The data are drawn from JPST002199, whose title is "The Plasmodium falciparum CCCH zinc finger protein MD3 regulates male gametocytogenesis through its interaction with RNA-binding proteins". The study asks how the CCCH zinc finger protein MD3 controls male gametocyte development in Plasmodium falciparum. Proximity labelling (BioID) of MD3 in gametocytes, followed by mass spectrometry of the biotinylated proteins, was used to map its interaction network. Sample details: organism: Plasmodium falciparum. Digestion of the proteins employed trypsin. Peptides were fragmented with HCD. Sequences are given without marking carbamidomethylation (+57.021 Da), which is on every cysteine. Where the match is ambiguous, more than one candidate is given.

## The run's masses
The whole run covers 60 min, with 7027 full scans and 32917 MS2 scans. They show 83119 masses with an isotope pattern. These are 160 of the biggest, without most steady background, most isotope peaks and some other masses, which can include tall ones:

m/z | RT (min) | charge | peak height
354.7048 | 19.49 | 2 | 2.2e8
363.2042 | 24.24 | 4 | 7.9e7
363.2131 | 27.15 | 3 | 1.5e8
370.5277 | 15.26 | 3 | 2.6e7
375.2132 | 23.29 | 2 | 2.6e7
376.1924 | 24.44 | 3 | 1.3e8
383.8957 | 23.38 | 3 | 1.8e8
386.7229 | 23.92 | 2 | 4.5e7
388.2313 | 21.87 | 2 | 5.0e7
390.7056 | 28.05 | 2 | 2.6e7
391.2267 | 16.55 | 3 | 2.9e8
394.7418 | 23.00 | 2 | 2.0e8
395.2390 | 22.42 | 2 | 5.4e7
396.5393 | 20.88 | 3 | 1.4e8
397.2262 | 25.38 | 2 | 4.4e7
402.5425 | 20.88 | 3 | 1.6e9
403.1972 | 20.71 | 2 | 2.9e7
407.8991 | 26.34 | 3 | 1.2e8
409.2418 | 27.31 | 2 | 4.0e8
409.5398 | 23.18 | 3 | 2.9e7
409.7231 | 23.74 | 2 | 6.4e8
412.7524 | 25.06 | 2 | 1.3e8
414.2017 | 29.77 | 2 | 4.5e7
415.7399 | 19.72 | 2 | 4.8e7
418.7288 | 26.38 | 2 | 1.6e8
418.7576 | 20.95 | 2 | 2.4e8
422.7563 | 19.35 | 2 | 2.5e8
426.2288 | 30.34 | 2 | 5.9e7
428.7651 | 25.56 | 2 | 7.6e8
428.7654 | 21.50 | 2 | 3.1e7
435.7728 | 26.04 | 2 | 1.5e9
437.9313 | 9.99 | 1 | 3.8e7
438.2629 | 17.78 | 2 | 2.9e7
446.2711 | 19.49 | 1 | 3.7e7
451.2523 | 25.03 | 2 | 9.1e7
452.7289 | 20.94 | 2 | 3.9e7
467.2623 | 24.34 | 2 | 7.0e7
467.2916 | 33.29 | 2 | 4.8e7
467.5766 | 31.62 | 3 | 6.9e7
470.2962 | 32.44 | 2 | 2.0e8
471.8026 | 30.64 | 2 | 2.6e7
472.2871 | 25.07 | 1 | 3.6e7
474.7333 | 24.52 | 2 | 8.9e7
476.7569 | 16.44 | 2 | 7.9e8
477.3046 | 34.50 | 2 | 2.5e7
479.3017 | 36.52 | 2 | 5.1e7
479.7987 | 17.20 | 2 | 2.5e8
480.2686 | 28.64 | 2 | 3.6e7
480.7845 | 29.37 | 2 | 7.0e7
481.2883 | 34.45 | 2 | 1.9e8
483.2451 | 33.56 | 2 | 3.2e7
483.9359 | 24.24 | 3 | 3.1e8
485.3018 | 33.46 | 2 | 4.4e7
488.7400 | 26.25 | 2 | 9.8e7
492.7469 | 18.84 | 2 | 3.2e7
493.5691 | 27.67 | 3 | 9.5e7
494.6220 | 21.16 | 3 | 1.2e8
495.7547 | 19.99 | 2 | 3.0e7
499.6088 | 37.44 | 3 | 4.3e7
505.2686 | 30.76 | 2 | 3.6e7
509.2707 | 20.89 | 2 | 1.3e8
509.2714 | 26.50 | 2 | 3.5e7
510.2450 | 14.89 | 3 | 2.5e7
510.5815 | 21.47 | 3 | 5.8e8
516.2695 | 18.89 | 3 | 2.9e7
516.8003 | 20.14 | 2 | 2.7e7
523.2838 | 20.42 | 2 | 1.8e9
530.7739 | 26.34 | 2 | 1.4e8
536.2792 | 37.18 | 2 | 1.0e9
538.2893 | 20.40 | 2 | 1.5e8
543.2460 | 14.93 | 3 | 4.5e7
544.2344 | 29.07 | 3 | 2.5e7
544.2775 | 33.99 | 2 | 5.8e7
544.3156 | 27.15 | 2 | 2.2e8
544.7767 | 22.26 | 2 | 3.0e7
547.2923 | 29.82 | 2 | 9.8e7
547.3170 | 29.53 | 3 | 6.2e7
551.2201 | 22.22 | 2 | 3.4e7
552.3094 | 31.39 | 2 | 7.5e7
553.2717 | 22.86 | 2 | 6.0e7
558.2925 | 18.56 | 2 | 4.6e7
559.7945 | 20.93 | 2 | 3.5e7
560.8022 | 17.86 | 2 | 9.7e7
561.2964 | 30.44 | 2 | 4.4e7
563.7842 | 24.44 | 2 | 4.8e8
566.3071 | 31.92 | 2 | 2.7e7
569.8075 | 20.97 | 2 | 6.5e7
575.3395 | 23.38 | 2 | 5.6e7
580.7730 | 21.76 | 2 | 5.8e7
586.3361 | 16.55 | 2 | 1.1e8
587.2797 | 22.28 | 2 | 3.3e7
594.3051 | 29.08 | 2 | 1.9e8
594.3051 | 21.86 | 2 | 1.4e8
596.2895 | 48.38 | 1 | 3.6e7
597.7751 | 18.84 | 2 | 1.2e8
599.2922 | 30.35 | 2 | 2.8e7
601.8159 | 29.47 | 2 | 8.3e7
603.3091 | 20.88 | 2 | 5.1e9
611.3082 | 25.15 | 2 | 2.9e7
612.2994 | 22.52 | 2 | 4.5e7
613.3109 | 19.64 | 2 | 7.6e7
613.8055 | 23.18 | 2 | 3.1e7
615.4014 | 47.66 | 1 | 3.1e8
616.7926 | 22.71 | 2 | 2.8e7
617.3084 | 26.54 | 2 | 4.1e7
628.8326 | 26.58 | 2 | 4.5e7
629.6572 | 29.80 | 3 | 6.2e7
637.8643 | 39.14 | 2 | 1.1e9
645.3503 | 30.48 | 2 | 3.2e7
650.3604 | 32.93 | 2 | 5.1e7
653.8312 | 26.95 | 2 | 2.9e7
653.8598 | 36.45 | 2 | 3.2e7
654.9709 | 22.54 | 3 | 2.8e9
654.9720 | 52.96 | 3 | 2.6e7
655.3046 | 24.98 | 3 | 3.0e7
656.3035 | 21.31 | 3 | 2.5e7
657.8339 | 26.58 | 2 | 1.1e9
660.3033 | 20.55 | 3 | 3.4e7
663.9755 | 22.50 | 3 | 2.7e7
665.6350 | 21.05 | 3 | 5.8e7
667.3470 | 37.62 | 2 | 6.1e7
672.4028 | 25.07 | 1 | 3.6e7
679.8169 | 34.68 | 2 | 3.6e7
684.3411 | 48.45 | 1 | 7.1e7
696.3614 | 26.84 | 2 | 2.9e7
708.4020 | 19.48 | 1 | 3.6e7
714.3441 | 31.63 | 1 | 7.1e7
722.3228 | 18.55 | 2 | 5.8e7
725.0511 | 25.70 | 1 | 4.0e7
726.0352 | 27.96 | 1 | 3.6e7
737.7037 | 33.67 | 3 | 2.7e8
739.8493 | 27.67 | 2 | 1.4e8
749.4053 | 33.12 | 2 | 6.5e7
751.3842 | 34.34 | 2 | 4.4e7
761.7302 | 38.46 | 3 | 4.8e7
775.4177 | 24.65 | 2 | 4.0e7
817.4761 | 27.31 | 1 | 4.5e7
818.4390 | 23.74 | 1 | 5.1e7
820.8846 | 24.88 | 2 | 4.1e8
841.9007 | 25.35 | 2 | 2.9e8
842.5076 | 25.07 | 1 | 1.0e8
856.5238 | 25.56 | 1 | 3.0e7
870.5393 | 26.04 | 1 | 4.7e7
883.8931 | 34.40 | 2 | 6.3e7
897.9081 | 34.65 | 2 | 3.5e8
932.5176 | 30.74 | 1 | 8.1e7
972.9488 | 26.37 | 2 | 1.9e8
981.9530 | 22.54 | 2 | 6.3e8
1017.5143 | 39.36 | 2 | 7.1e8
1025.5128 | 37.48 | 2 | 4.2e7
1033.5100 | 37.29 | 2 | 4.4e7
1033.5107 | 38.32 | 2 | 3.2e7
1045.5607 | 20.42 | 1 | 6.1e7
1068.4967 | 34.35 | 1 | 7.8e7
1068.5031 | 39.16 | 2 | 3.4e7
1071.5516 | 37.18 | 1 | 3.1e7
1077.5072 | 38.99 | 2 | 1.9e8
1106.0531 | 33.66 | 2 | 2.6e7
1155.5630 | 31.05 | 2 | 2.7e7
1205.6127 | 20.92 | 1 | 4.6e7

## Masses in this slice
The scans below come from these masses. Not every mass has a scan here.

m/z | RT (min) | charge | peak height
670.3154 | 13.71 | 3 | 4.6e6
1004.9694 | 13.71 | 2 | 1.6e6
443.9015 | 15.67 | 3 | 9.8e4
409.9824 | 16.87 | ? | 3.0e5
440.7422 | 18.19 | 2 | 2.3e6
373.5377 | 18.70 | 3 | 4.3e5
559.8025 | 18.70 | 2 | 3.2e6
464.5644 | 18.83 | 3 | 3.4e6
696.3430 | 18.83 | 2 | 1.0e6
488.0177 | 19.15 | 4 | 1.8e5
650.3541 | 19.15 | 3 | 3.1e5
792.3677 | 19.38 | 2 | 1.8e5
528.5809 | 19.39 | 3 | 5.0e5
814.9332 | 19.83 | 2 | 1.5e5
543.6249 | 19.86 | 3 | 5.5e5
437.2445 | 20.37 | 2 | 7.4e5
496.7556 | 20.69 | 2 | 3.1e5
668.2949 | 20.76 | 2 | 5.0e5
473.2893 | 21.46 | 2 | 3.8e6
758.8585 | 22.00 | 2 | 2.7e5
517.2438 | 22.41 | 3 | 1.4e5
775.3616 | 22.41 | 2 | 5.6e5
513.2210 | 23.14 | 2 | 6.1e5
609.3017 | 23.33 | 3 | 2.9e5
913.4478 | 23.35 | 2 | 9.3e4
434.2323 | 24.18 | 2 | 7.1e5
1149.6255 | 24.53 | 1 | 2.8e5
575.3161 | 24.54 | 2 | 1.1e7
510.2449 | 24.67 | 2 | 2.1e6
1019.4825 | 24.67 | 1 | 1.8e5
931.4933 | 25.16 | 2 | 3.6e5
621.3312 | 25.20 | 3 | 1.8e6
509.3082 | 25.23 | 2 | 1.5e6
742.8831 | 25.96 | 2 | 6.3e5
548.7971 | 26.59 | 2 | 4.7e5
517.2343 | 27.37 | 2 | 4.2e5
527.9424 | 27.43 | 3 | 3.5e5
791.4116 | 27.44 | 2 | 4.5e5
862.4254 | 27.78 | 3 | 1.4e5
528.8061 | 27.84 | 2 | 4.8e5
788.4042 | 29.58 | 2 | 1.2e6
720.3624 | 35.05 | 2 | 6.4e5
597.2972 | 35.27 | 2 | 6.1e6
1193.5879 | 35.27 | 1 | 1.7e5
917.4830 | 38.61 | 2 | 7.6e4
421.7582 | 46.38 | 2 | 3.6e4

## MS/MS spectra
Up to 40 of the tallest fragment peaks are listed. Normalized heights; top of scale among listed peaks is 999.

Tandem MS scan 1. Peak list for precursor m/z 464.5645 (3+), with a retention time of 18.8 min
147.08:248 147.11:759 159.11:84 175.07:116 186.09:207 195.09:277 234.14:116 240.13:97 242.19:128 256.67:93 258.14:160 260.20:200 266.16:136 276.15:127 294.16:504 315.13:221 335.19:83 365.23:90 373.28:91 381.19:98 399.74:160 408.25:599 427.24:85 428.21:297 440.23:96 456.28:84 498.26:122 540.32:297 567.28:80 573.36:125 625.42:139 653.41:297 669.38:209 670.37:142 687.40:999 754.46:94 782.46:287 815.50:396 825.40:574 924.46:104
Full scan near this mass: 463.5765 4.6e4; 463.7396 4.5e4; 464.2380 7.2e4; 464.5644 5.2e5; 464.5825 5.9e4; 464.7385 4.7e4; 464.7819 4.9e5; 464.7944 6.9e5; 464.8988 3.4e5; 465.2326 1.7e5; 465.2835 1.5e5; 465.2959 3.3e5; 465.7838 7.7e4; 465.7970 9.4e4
Marked peaks:
ion	m/z
y1	147.11
y2	234.14
y3	335.19
y4	498.26
y7	825.40
y8	924.46
b2	175.07
b6	567.28
a2	147.08
int VGH	294.16
int SVGH	381.19
Peptide matches:
1. SSVGHVPTEYTSK (99%)
Further peaks fit a co-eluting peptide: IKNAELIK (2+), giving b2 242.19, y2 260.20, y3 373.28, y5 573.36, y6 687.40, y7 815.50

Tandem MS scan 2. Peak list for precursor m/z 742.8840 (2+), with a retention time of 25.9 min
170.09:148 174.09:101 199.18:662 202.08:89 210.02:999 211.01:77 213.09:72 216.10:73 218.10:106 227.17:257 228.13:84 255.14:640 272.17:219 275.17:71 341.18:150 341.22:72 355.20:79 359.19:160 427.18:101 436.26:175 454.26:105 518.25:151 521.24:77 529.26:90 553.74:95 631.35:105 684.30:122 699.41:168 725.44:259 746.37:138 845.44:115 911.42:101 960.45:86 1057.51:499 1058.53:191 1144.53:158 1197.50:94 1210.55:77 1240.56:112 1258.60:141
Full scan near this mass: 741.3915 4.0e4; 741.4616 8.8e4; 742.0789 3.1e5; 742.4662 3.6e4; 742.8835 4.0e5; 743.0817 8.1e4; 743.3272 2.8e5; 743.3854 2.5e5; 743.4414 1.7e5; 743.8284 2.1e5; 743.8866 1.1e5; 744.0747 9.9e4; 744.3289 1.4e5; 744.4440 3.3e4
Marked peaks:
ion	m/z
y2	275.17
y4	518.25
y5	631.35
y6	746.37
y7	845.44
y8	960.45
y9	1057.51
y9 2+	529.26
y10	1144.53
y11	1258.60
b2	227.17
b3	341.22
y11-H2O	1240.56
a2	199.18
int PDVD	427.18
Peptide matches:
1. LINSPDVDINEQK (99%)

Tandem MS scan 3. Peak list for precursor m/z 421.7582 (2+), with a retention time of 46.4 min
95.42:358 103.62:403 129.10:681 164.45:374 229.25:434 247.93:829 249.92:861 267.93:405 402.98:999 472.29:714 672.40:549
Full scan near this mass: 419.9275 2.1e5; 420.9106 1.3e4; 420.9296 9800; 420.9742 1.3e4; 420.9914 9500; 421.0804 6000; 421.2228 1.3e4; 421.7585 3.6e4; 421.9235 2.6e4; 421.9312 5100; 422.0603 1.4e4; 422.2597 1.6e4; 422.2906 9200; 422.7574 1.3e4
Marked peaks:
ion	m/z
y4	472.29
Peptide matches:
1. KELSLPR (60%)
2. something else (40%)

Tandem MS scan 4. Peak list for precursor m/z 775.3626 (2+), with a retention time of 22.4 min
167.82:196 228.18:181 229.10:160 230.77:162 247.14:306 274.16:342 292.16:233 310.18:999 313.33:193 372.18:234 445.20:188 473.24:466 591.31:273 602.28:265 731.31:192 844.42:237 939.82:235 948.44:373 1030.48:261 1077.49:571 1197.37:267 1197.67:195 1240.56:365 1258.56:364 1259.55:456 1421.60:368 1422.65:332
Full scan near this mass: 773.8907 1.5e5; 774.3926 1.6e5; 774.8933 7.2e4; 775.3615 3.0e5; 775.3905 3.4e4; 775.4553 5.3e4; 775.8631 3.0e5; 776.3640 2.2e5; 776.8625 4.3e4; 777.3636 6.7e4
Marked peaks:
ion	m/z
y2	310.18
y3	473.24
y4	602.28
y5	731.31
y6	844.42
y8	1030.48
y10	1258.56
y11	1421.60
b2	292.16
b8	948.44
b9	1077.49
b10	1240.56
b2-H2O	274.16
int ELE	372.18
y10 M+1	1259.55
Peptide matches:
1. KYNNGELEEYYK (99%)

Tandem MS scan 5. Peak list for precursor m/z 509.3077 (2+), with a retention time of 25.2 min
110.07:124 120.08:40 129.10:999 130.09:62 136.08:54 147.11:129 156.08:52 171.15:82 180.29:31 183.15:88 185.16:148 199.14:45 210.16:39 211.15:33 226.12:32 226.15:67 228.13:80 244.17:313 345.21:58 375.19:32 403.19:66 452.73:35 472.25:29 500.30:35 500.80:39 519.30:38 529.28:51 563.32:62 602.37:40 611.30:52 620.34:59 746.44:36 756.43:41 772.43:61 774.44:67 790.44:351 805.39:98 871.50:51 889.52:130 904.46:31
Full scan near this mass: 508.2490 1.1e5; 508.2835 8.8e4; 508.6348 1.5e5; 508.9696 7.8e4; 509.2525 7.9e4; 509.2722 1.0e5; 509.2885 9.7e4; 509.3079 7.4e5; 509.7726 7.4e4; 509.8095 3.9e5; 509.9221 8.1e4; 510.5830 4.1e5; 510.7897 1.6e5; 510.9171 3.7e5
Marked peaks:
ion	m/z
y1	147.11
y2	244.17
y3	345.21
y5	563.32
y6	620.34
y8	790.44
y9	889.52
b6	602.37
b8	774.44
b9	871.50
y1-H2O	129.10
y1-NH3	130.09
y2-H2O	226.15
y8-H2O	772.43
b2-H2O	210.16
b2-NH3	211.15
b8-H2O	756.43
precursor-H2O 2+	500.30
precursor-NH3 2+	500.80
int GLG	228.13
F immonium	120.08
Peptide matches:
1. KVGLGFATPK (99%)

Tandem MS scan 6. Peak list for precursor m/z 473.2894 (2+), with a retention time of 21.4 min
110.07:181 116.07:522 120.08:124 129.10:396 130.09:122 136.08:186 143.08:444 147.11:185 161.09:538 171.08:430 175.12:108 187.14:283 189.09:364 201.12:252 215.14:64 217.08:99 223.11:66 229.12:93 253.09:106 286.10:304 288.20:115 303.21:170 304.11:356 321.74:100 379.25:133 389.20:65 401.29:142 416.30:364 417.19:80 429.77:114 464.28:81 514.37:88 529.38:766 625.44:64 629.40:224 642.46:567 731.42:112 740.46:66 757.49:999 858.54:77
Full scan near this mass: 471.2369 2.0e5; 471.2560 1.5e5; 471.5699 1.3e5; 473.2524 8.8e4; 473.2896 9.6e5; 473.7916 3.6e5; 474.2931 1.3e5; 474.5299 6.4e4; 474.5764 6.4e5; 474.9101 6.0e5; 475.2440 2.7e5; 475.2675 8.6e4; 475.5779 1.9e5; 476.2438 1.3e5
Marked peaks:
ion	m/z
y1	147.11
y2	303.21
y3	416.30
y4	529.38
y5	642.46
y5 2+	321.74
y6	757.49
y6 2+	379.25
y7	858.54
y7 2+	429.77
b2	189.09
b3	304.11
b4	417.19
y1-H2O	129.10
y1-NH3	130.09
y5-NH3	625.44
y6-NH3	740.46
b2-H2O	171.08
b3-H2O	286.10
a2	161.09
a4	389.20
precursor-H2O 2+	464.28
int DL-CO	201.12
int TD	217.08
int DL	229.12
Peptide matches:
1. STDLLIRK (99%)

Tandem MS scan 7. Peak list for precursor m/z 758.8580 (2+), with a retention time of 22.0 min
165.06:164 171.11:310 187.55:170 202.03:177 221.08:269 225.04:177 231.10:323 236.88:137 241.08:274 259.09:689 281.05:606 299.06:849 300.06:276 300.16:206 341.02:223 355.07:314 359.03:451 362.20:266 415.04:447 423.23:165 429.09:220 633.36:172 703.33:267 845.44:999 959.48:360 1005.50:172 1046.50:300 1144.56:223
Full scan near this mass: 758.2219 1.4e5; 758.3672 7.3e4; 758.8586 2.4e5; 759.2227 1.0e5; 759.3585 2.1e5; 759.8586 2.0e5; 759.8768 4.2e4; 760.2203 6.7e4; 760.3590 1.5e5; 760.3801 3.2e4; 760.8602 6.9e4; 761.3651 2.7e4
Marked peaks:
ion	m/z
y3	362.20
y8	845.44
y9	959.48
b2	171.11
b3	300.16
Peptide matches:
1. GIEEENPDASLNTK (90%)

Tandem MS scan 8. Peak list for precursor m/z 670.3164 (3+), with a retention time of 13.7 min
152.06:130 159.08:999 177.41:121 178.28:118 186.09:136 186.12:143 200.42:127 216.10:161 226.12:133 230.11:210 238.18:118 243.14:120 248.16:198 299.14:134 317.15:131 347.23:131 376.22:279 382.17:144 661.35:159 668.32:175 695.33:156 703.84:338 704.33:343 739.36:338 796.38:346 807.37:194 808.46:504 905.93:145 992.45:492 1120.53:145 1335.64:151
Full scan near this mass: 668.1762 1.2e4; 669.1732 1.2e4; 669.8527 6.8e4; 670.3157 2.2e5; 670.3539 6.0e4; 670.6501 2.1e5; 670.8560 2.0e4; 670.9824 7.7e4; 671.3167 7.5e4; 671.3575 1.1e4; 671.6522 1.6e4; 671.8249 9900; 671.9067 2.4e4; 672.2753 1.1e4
Marked peaks:
ion	m/z
y2	248.16
y4	376.22
y8	807.37
y10	992.45
y11	1120.53
y13	1335.64
y13 2+	668.32
y14 2+	703.84
y15 2+	739.36
y16 2+	796.38
b2	159.08
b3	230.11
b4	317.15
y14-NH3 2+	695.33
b4-H2O	299.14
int NA	186.09
int KG	186.12
int TN	216.10
int NK	243.14
y14 2+ M+1	704.33
Peptide matches:
1. TGASTNAATNKGQCAAEGATK (99%)

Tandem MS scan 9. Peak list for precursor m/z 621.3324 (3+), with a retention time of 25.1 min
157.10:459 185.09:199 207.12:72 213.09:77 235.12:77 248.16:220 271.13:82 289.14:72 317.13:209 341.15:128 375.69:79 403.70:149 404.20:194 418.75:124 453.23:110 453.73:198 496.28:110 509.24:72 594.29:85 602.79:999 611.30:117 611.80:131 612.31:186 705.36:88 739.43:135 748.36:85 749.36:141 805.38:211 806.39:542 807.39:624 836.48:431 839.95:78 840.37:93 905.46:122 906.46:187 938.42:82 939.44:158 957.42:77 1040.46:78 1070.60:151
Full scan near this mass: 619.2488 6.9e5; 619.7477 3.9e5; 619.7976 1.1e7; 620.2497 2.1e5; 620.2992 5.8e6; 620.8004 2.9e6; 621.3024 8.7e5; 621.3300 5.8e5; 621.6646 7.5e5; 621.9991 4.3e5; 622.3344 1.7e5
Marked peaks:
ion	m/z
y7	739.43
y8	836.48
y8 2+	418.75
y10	1070.60
b2	185.09
a2	157.10
int PDQ	341.15
int PSTPI	496.28
int PDQPA	509.24
Peptide matches:
1. SPPDQPAVPHPPPSTPIK (60%)
2. something else (40%)

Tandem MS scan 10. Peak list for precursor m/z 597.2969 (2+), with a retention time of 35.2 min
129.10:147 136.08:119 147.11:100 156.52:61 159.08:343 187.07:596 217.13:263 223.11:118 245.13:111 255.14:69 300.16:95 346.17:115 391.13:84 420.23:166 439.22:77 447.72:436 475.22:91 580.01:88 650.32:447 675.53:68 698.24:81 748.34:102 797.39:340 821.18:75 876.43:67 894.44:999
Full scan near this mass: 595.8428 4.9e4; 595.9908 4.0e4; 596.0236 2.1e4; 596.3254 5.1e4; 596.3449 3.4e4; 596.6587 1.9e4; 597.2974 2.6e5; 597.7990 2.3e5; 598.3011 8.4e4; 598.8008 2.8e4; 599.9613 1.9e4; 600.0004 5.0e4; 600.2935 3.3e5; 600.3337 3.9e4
Marked peaks:
ion	m/z
y1	147.11
y3	420.23
y5	650.32
y6	797.39
y7	894.44
y7 2+	447.72
b2	187.07
b3	300.16
y1-H2O	129.10
y7-H2O	876.43
a2	159.08
int PF-CO	217.13
int PF	245.13
int PFT	346.17
int TEC	391.13
int PFTE	475.22
int PFTECL	748.34
Peptide matches:
1. DALPFTECLK (99%)

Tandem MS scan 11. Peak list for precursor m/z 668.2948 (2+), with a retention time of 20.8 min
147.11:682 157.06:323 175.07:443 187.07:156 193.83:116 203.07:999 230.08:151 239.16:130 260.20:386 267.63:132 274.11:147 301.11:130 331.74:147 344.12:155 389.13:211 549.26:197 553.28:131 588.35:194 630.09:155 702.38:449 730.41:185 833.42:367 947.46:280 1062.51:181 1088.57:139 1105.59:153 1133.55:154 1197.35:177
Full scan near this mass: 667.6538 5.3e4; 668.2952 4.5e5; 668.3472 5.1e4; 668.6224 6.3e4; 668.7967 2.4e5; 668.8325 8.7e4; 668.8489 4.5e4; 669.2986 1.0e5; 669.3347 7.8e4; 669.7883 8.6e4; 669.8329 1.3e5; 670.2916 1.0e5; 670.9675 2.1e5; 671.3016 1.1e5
Marked peaks:
ion	m/z
y1	147.11
y2	260.20
y5	588.35
y6	702.38
y7	833.42
y8	947.46
y9	1062.51
b2	203.07
b3	274.11
b4	389.13
a2	175.07
int DA	187.07
int DN	230.08
int ADN	301.11
int NND	344.12
Peptide matches:
1. SDADNMNNDVIK (99%)

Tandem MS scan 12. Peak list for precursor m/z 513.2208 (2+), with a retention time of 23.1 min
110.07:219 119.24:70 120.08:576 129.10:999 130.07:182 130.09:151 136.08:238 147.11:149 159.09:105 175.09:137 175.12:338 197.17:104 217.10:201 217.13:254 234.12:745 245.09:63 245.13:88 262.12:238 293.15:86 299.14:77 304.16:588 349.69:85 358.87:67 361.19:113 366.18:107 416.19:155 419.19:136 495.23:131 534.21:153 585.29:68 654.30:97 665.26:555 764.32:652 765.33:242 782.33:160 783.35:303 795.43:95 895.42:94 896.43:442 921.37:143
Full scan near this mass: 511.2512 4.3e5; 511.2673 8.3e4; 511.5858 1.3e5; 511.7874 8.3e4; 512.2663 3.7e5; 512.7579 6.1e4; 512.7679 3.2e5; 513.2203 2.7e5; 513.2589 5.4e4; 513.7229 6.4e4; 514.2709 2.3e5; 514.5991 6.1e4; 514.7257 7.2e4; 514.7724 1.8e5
Marked peaks:
ion	m/z
y1	175.12
y2	304.16
y3	419.19
y4	534.21
y5	665.26
y6	764.32
b2	262.12
b3	361.19
b2-NH3	245.09
a2	234.12
F immonium	120.08
Peptide matches:
1. NFVMDDER (99%)

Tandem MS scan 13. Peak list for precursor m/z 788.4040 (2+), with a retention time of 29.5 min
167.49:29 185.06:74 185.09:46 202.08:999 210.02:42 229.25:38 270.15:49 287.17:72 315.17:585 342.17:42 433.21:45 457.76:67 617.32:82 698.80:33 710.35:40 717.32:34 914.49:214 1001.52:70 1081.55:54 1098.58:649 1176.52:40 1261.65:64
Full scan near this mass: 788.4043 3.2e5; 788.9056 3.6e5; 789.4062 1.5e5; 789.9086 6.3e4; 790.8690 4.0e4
Marked peaks:
ion	m/z
y5	617.32
y8	914.49
y8 2+	457.76
y9	1001.52
y10	1098.58
y11	1261.65
b2	202.08
b3	315.17
y10-NH3	1081.55
b2-NH3	185.06
a3	287.17
int PS	185.09
Peptide matches:
1. SNLYPSPSINNIEK (90%)

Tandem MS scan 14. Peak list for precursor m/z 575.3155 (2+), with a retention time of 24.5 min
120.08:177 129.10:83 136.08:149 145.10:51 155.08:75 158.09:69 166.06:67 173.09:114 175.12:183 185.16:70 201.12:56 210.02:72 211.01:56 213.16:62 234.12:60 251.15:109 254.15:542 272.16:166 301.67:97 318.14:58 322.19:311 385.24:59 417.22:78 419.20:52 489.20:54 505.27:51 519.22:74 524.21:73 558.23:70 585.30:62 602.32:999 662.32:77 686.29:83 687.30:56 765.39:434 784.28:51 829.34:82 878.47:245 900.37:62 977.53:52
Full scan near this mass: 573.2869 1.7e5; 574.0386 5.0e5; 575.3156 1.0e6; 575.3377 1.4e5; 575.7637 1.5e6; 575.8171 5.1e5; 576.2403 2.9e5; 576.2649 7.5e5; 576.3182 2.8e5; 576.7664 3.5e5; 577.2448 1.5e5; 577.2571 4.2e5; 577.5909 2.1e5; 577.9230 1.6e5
Marked peaks:
ion	m/z
y1	175.12
y5	505.27
y6	602.32
y6 2+	301.67
y7	765.39
y8	878.47
y9	977.53
b2	173.09
b3	272.16
b4	385.24
y1-NH3	158.09
y6-NH3	585.30
b2-H2O	155.08
b3-H2O	254.15
a2	145.10
int VL-CO	185.16
int TV	201.12
int VL	213.16
Y immonium	136.08
Peptide matches:
1. ATVLYPATTGR (99%)

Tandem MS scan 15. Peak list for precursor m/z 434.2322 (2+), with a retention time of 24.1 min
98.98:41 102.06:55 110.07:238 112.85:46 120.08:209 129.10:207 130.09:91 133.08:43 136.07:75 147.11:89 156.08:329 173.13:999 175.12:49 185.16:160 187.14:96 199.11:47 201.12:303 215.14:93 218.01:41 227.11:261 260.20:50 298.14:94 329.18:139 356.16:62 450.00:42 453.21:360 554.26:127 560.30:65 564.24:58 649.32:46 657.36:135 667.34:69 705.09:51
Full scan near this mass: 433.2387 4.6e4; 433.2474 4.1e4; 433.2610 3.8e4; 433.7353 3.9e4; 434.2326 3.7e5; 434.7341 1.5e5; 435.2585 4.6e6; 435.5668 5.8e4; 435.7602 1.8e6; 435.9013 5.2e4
Marked peaks:
ion	m/z
y1	156.08
y2	227.11
y3	356.16
y4	453.21
y5	554.26
y6	667.34
b2	201.12
a2	173.13
int LT-CO	187.14
int TP	199.11
int LT	215.14
int PEA	298.14
E immonium	102.06
H immonium	110.07
Peptide matches:
1. SLLTPEAH (99%)

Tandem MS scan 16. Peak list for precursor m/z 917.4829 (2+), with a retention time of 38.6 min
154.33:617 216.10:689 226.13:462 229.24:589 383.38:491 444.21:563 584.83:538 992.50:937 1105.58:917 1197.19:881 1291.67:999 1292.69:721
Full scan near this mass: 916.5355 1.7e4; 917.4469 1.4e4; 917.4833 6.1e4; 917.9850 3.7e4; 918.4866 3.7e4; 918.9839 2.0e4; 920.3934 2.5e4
Marked peaks:
ion	m/z
y8	992.50
y9	1105.58
y11	1291.67
b2	216.10
b4	444.21
Peptide matches:
1. SQIDVSVIYVEPDTLR (90%)

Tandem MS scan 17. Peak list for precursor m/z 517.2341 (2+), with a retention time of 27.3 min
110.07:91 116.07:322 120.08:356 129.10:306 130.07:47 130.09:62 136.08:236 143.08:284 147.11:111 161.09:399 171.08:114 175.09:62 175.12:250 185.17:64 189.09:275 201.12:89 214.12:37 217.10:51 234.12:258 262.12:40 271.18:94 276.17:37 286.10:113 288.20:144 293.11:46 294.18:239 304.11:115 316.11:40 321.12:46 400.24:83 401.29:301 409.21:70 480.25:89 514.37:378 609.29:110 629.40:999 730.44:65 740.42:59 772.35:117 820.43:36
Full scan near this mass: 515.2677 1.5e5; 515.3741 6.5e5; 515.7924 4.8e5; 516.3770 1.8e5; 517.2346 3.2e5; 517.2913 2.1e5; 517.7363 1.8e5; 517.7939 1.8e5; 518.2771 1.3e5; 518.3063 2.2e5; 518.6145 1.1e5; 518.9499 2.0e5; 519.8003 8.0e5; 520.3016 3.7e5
Marked peaks:
ion	m/z
y1	147.11
y2	294.18
y3	409.21
y4	480.25
y5	609.29
y6	772.35
b2	262.12
y1-H2O	129.10
y1-NH3	130.09
y2-H2O	276.17
a2	234.12
F immonium	120.08
Y immonium	136.08
Peptide matches:
1. NFYEADFK (99%)

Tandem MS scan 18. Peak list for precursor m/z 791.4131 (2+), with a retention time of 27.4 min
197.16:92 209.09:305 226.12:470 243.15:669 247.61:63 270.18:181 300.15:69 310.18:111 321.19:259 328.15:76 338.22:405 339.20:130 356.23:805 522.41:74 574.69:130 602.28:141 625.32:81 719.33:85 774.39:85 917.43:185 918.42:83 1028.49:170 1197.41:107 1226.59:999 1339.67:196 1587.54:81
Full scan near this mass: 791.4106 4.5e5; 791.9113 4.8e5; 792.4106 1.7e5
Marked peaks:
ion	m/z
y2	310.18
y4	602.28
y8	1028.49
y10	1226.59
y11	1339.67
b2	243.15
b3	356.23
b2-NH3	226.12
b3-H2O	338.22
b3-NH3	339.20
int TPT	300.15
int PTE	328.15
int PTPTEV	625.32
int PTEVYE	719.33
Peptide matches:
1. NKLPTPTEVYEYK (90%)

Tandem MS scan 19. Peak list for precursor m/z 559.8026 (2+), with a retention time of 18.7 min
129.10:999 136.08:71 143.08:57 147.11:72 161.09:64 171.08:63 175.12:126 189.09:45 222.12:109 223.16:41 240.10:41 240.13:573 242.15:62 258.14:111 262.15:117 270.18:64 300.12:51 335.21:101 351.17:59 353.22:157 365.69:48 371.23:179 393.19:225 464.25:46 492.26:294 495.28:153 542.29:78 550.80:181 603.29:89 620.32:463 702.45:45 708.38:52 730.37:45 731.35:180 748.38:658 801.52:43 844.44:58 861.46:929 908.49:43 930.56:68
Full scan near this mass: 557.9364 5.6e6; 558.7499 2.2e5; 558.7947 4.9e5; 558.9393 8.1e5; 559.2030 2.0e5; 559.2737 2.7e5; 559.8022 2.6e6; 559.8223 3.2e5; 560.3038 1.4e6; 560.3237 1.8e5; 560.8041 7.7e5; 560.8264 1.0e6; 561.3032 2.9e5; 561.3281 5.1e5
Marked peaks:
ion	m/z
y1	175.12
y2	262.15
y3	393.19
y4	492.26
y5	620.32
y6	748.38
y7	861.46
y8 2+	495.28
b2	258.14
b3	371.23
y5-NH3	603.29
y6-H2O	730.37
y6-NH3	731.35
y6-H2O 2+	365.69
y7-NH3	844.44
b2-H2O	240.13
b3-H2O	353.22
precursor-H2O 2+	550.80
int LQ	242.15
Peptide matches:
1. EKLQQVMSR (99%)

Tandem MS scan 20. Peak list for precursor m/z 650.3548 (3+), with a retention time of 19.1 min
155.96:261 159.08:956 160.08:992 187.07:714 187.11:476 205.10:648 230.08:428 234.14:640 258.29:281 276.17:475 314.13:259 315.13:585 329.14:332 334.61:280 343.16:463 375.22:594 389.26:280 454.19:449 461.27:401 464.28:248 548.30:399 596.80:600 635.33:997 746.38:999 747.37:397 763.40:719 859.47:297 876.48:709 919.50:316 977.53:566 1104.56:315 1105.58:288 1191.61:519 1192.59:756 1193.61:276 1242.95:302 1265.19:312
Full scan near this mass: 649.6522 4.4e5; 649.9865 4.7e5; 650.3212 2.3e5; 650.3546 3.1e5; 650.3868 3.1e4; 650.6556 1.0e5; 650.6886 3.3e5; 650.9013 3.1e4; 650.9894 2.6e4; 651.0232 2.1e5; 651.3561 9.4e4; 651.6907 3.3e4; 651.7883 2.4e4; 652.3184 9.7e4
Marked peaks:
ion	m/z
y2	234.14
y5	461.27
y6	548.30
y7	635.33
y8	763.40
y9	876.48
y10	977.53
y8-NH3	746.38
a2	205.10
Peptide matches:
1. MTNKKQQITIQSSGGLSK (90%)

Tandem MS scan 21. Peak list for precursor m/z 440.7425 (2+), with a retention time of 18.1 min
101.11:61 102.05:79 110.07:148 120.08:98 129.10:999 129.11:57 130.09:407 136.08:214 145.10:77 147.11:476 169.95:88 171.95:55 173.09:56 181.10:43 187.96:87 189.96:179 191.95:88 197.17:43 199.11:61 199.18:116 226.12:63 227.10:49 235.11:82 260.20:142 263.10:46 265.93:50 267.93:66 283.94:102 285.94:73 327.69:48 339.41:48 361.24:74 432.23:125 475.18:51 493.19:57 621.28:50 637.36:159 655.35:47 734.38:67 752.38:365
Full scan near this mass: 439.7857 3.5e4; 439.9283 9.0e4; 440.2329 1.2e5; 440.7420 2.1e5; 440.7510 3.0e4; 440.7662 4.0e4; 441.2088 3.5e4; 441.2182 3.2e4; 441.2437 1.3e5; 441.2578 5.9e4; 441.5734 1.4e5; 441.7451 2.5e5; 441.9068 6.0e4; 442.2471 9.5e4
Marked peaks:
ion	m/z
y1	147.11
y2	260.20
y3	361.24
y5	637.36
y6	752.38
b5	621.28
b6	734.38
y1-H2O	129.10
y1-NH3	130.09
b2-H2O	226.12
b2-NH3	227.10
a1	101.11
precursor-NH3 2+	432.23
int DF-CO	235.11
int DF	263.10
int DFET	493.19
E immonium	102.05
F immonium	120.08
Peptide matches:
1. KDFETLK (99%)

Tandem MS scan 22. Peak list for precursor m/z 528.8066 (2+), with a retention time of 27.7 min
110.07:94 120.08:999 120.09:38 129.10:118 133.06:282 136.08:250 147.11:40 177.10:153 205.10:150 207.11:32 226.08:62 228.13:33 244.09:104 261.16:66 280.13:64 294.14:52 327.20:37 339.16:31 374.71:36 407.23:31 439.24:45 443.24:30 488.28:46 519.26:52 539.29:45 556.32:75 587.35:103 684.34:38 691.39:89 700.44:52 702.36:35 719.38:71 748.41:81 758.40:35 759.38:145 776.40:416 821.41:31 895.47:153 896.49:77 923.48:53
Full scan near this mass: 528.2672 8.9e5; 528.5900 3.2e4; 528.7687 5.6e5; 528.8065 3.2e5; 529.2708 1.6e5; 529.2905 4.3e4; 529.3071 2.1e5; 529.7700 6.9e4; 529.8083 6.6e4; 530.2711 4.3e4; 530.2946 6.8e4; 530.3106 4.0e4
Marked peaks:
ion	m/z
y1	147.11
y2	261.16
y4	488.28
y5	587.35
y6	700.44
b2	244.09
y1-H2O	129.10
b2-H2O	226.08
b3-H2O	339.16
Peptide matches:
1. ENIIVNINK (90%)

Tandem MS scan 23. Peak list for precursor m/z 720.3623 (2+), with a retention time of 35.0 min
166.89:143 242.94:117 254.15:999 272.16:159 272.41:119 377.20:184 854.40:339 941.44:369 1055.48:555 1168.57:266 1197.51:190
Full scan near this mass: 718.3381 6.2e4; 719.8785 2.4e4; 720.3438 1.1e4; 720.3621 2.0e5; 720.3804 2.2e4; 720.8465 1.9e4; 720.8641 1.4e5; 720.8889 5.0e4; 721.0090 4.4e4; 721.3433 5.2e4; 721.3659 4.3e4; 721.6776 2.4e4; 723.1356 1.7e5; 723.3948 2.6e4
Marked peaks:
ion	m/z
y3	377.20
y7	854.40
y8	941.44
y9	1055.48
y10	1168.57
b3	272.16
b3-H2O	254.15
Peptide matches:
1. GTIINSGSWFTEK (90%)

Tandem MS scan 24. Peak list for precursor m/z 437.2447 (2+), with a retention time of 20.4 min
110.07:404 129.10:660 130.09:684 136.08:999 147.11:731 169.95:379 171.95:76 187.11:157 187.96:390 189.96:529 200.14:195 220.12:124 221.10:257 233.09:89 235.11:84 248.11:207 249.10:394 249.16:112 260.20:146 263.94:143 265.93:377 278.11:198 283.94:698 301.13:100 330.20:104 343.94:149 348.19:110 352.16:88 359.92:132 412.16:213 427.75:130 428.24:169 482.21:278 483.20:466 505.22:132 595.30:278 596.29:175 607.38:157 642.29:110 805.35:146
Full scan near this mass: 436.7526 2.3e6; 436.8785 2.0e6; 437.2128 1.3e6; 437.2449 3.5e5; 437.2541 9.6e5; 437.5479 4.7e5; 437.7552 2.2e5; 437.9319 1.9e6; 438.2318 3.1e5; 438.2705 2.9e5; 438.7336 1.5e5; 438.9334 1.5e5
Marked peaks:
ion	m/z
y1	147.11
y5 2+	330.20
b3	352.16
y1-H2O	129.10
y1-NH3	130.09
a2	187.11
precursor-H2O 2+	428.24
H immonium	110.07
Y immonium	136.08
Peptide matches:
1. DVHVIYK (85%)
2. something else (15%)

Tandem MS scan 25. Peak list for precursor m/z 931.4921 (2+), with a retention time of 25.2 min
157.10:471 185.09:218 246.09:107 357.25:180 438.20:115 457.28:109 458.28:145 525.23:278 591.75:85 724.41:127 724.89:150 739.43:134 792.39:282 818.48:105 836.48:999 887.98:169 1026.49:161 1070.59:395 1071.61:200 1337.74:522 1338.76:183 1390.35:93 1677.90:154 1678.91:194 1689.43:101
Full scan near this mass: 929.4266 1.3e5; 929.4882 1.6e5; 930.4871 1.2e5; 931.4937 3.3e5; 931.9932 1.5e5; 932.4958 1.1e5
Marked peaks:
ion	m/z
y3	357.25
y7	739.43
y8	836.48
y10	1070.59
y13	1337.74
y16	1677.90
y17 2+	887.98
b2	185.09
b5	525.23
b8	792.39
b10	1026.49
y8-H2O	818.48
y14-H2O 2+	724.41
y14-NH3 2+	724.89
a2	157.10
int PPDQ	438.20
y16 M+1	1678.91
Peptide matches:
1. SPPDQPAVPHPPPSTPIK (90%)

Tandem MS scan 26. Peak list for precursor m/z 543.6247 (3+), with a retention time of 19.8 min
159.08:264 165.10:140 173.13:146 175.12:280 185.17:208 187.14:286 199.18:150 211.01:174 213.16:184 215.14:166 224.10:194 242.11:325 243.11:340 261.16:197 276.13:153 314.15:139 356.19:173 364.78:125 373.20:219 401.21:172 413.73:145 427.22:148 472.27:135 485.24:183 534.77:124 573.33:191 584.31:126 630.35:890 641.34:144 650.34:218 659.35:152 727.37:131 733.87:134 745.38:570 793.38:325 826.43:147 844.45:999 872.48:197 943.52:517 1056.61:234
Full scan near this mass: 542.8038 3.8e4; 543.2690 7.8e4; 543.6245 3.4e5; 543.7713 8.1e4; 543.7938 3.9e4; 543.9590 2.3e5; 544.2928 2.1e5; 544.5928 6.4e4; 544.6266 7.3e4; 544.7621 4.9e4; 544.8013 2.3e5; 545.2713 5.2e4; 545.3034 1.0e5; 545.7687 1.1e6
Marked peaks:
ion	m/z
y3	261.16
y6	573.33
y7	630.35
y8	745.38
y8 2+	373.20
y9	844.45
y10	943.52
y10 2+	472.27
y11	1056.61
b2	159.08
y8-H2O	727.37
y9-H2O	826.43
y9-H2O 2+	413.73
y13-NH3 2+	641.34
b3-H2O	242.11
int LV-CO	185.17
int LV	213.16
int NQ	243.11
int ANQ	314.15
int NQL	356.19
Peptide matches:
1. ASTANQLVVDGPSKGGK (99%)

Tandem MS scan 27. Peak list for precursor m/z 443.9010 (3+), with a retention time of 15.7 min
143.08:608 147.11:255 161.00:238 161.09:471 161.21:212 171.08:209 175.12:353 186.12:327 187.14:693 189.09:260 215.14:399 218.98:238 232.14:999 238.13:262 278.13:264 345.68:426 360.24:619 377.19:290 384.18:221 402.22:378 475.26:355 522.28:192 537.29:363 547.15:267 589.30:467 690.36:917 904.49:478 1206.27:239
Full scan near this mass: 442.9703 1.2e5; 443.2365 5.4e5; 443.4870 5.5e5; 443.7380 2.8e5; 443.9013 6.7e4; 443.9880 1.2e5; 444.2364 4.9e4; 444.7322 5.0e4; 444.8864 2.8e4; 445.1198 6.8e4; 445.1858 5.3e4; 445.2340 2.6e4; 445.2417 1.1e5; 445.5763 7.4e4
Marked peaks: nothing assigned
Peptide matches: unassigned
A peptide near this m/z would explain some peaks: STGKQNHITITNDKGR (4+), giving y1 175.12, b2 189.09, y2 232.14, y3 360.24, y4 475.26, y5 589.30, y6 690.36, y8 904.49

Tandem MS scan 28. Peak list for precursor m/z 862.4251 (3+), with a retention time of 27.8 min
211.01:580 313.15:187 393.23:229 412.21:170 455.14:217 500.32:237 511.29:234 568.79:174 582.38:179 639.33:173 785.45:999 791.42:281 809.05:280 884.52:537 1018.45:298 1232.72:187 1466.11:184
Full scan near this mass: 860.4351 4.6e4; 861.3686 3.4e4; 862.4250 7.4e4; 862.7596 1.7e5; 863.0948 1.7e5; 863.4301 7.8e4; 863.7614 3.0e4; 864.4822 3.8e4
Marked peaks:
ion	m/z
y7	785.45
y7 2+	393.23
y8	884.52
b9	1018.45
int PTN	313.15
int PTNVV	511.29
Peptide matches:
1. KEEGMDNTINNNNNIVPTNVVQK (60%)
2. something else (40%)

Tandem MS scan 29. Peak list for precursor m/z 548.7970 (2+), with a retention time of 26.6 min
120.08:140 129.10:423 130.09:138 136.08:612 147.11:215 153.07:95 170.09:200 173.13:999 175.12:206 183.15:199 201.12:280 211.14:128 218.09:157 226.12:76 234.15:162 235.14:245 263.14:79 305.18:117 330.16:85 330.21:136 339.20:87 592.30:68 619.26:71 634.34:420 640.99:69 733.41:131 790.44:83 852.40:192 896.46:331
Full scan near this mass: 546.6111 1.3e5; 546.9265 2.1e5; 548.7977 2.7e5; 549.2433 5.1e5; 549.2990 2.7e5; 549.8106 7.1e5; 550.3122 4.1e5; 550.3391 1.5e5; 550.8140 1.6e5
Marked peaks:
ion	m/z
y1	147.11
y2	234.15
y3	305.18
y6	634.34
y7	733.41
y8	896.46
b2	201.12
y1-H2O	129.10
y1-NH3	130.09
a2	173.13
int YV-CO	235.14
int YV	263.14
Y immonium	136.08
Peptide matches:
1. SIYVSEIASK (99%)

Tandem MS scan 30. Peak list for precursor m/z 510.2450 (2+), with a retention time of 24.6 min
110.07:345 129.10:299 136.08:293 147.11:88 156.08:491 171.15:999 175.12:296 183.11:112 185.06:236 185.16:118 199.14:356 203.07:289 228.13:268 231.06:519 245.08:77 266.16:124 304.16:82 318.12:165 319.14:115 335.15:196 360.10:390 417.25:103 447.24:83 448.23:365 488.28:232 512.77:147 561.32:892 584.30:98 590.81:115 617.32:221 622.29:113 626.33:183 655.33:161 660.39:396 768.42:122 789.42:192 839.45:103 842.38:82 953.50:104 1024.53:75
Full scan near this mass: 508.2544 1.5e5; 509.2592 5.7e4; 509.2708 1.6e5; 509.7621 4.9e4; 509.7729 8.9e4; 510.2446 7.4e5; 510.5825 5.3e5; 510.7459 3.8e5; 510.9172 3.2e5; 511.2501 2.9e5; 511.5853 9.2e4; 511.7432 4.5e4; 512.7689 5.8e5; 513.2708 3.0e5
Marked peaks:
ion	m/z
y1	175.12
y2	335.15
y3	448.23
y4	561.32
y5	660.39
y6	789.42
b2	231.06
b3	360.10
y2-NH3	318.12
a2	203.07
Peptide matches:
1. DDEVLICR (99%)

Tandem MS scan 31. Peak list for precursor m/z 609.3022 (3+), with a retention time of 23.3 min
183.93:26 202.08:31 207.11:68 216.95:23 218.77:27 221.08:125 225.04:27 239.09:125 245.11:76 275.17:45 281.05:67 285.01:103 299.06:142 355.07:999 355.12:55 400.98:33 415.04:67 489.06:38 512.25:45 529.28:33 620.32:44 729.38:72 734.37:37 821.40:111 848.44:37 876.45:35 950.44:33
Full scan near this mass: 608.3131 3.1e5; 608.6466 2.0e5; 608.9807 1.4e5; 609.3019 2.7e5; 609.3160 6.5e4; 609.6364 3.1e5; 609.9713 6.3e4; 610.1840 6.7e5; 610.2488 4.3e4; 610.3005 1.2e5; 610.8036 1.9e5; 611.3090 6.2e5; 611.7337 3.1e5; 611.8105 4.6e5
Marked peaks:
ion	m/z
y6	620.32
y7	734.37
y8	821.40
y9	950.44
b5	529.28
b7	729.38
b8	876.45
b5-NH3	512.25
Peptide matches:
1. KTNNAISFESNSGSLEK (90%)

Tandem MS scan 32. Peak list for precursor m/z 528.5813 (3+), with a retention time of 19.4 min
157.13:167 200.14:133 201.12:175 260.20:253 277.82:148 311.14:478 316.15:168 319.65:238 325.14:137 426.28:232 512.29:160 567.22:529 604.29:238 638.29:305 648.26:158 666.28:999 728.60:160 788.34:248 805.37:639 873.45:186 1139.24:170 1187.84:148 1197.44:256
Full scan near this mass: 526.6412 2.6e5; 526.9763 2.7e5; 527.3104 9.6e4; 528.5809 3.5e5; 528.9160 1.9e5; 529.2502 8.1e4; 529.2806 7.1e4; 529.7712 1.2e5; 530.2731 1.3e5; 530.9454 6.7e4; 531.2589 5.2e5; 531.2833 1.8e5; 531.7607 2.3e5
Marked peaks:
ion	m/z
y2	260.20
y5	604.29
y7	805.37
b5	567.22
b6	666.28
y7-NH3	788.34
Peptide matches:
1. GEHENVINSNDDLK (90%)

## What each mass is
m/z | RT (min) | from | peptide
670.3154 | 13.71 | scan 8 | TGASTNAATNKGQCAAEGATK
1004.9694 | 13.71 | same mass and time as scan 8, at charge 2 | TGASTNAATNKGQCAAEGATK
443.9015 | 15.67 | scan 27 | unassigned
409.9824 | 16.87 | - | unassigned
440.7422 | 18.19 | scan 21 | KDFETLK
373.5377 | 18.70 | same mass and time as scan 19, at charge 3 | EKLQQVMSR
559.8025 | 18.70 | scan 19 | EKLQQVMSR
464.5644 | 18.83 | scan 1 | SSVGHVPTEYTSK
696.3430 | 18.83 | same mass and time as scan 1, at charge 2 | SSVGHVPTEYTSK
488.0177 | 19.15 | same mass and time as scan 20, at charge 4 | MTNKKQQITIQSSGGLSK
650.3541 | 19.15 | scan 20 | MTNKKQQITIQSSGGLSK
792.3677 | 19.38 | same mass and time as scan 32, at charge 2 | GEHENVINSNDDLK
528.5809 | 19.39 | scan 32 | GEHENVINSNDDLK
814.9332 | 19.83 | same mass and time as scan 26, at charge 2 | ASTANQLVVDGPSKGGK
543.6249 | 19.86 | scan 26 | ASTANQLVVDGPSKGGK
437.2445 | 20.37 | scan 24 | DVHVIYK
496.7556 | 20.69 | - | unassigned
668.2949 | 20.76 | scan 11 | SDADNMNNDVIK
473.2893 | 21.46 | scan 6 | STDLLIRK
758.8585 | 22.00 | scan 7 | GIEEENPDASLNTK
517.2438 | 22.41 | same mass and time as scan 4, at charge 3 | KYNNGELEEYYK
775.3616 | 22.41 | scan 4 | KYNNGELEEYYK
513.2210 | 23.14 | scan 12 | NFVMDDER
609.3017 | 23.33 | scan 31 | KTNNAISFESNSGSLEK
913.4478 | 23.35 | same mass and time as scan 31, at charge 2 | KTNNAISFESNSGSLEK
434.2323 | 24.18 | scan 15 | SLLTPEAH
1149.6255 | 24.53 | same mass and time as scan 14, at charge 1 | ATVLYPATTGR
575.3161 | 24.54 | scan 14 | ATVLYPATTGR
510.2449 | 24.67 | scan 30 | DDEVLICR
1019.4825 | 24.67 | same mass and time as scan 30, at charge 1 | DDEVLICR
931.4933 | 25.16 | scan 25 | SPPDQPAVPHPPPSTPIK
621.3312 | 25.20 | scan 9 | SPPDQPAVPHPPPSTPIK (uncertain)
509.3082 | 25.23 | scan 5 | KVGLGFATPK
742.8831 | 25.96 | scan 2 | LINSPDVDINEQK
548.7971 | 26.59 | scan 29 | SIYVSEIASK
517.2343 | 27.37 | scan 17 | NFYEADFK
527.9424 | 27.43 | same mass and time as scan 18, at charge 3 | NKLPTPTEVYEYK
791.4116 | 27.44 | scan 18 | NKLPTPTEVYEYK
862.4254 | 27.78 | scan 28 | KEEGMDNTINNNNNIVPTNVVQK (uncertain)
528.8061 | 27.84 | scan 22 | ENIIVNINK
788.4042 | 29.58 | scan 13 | SNLYPSPSINNIEK
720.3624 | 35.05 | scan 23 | GTIINSGSWFTEK
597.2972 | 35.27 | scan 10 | DALPFTECLK
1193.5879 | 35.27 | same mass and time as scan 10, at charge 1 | DALPFTECLK
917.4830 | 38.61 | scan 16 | SQIDVSVIYVEPDTLR
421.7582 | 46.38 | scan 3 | KELSLPR (uncertain)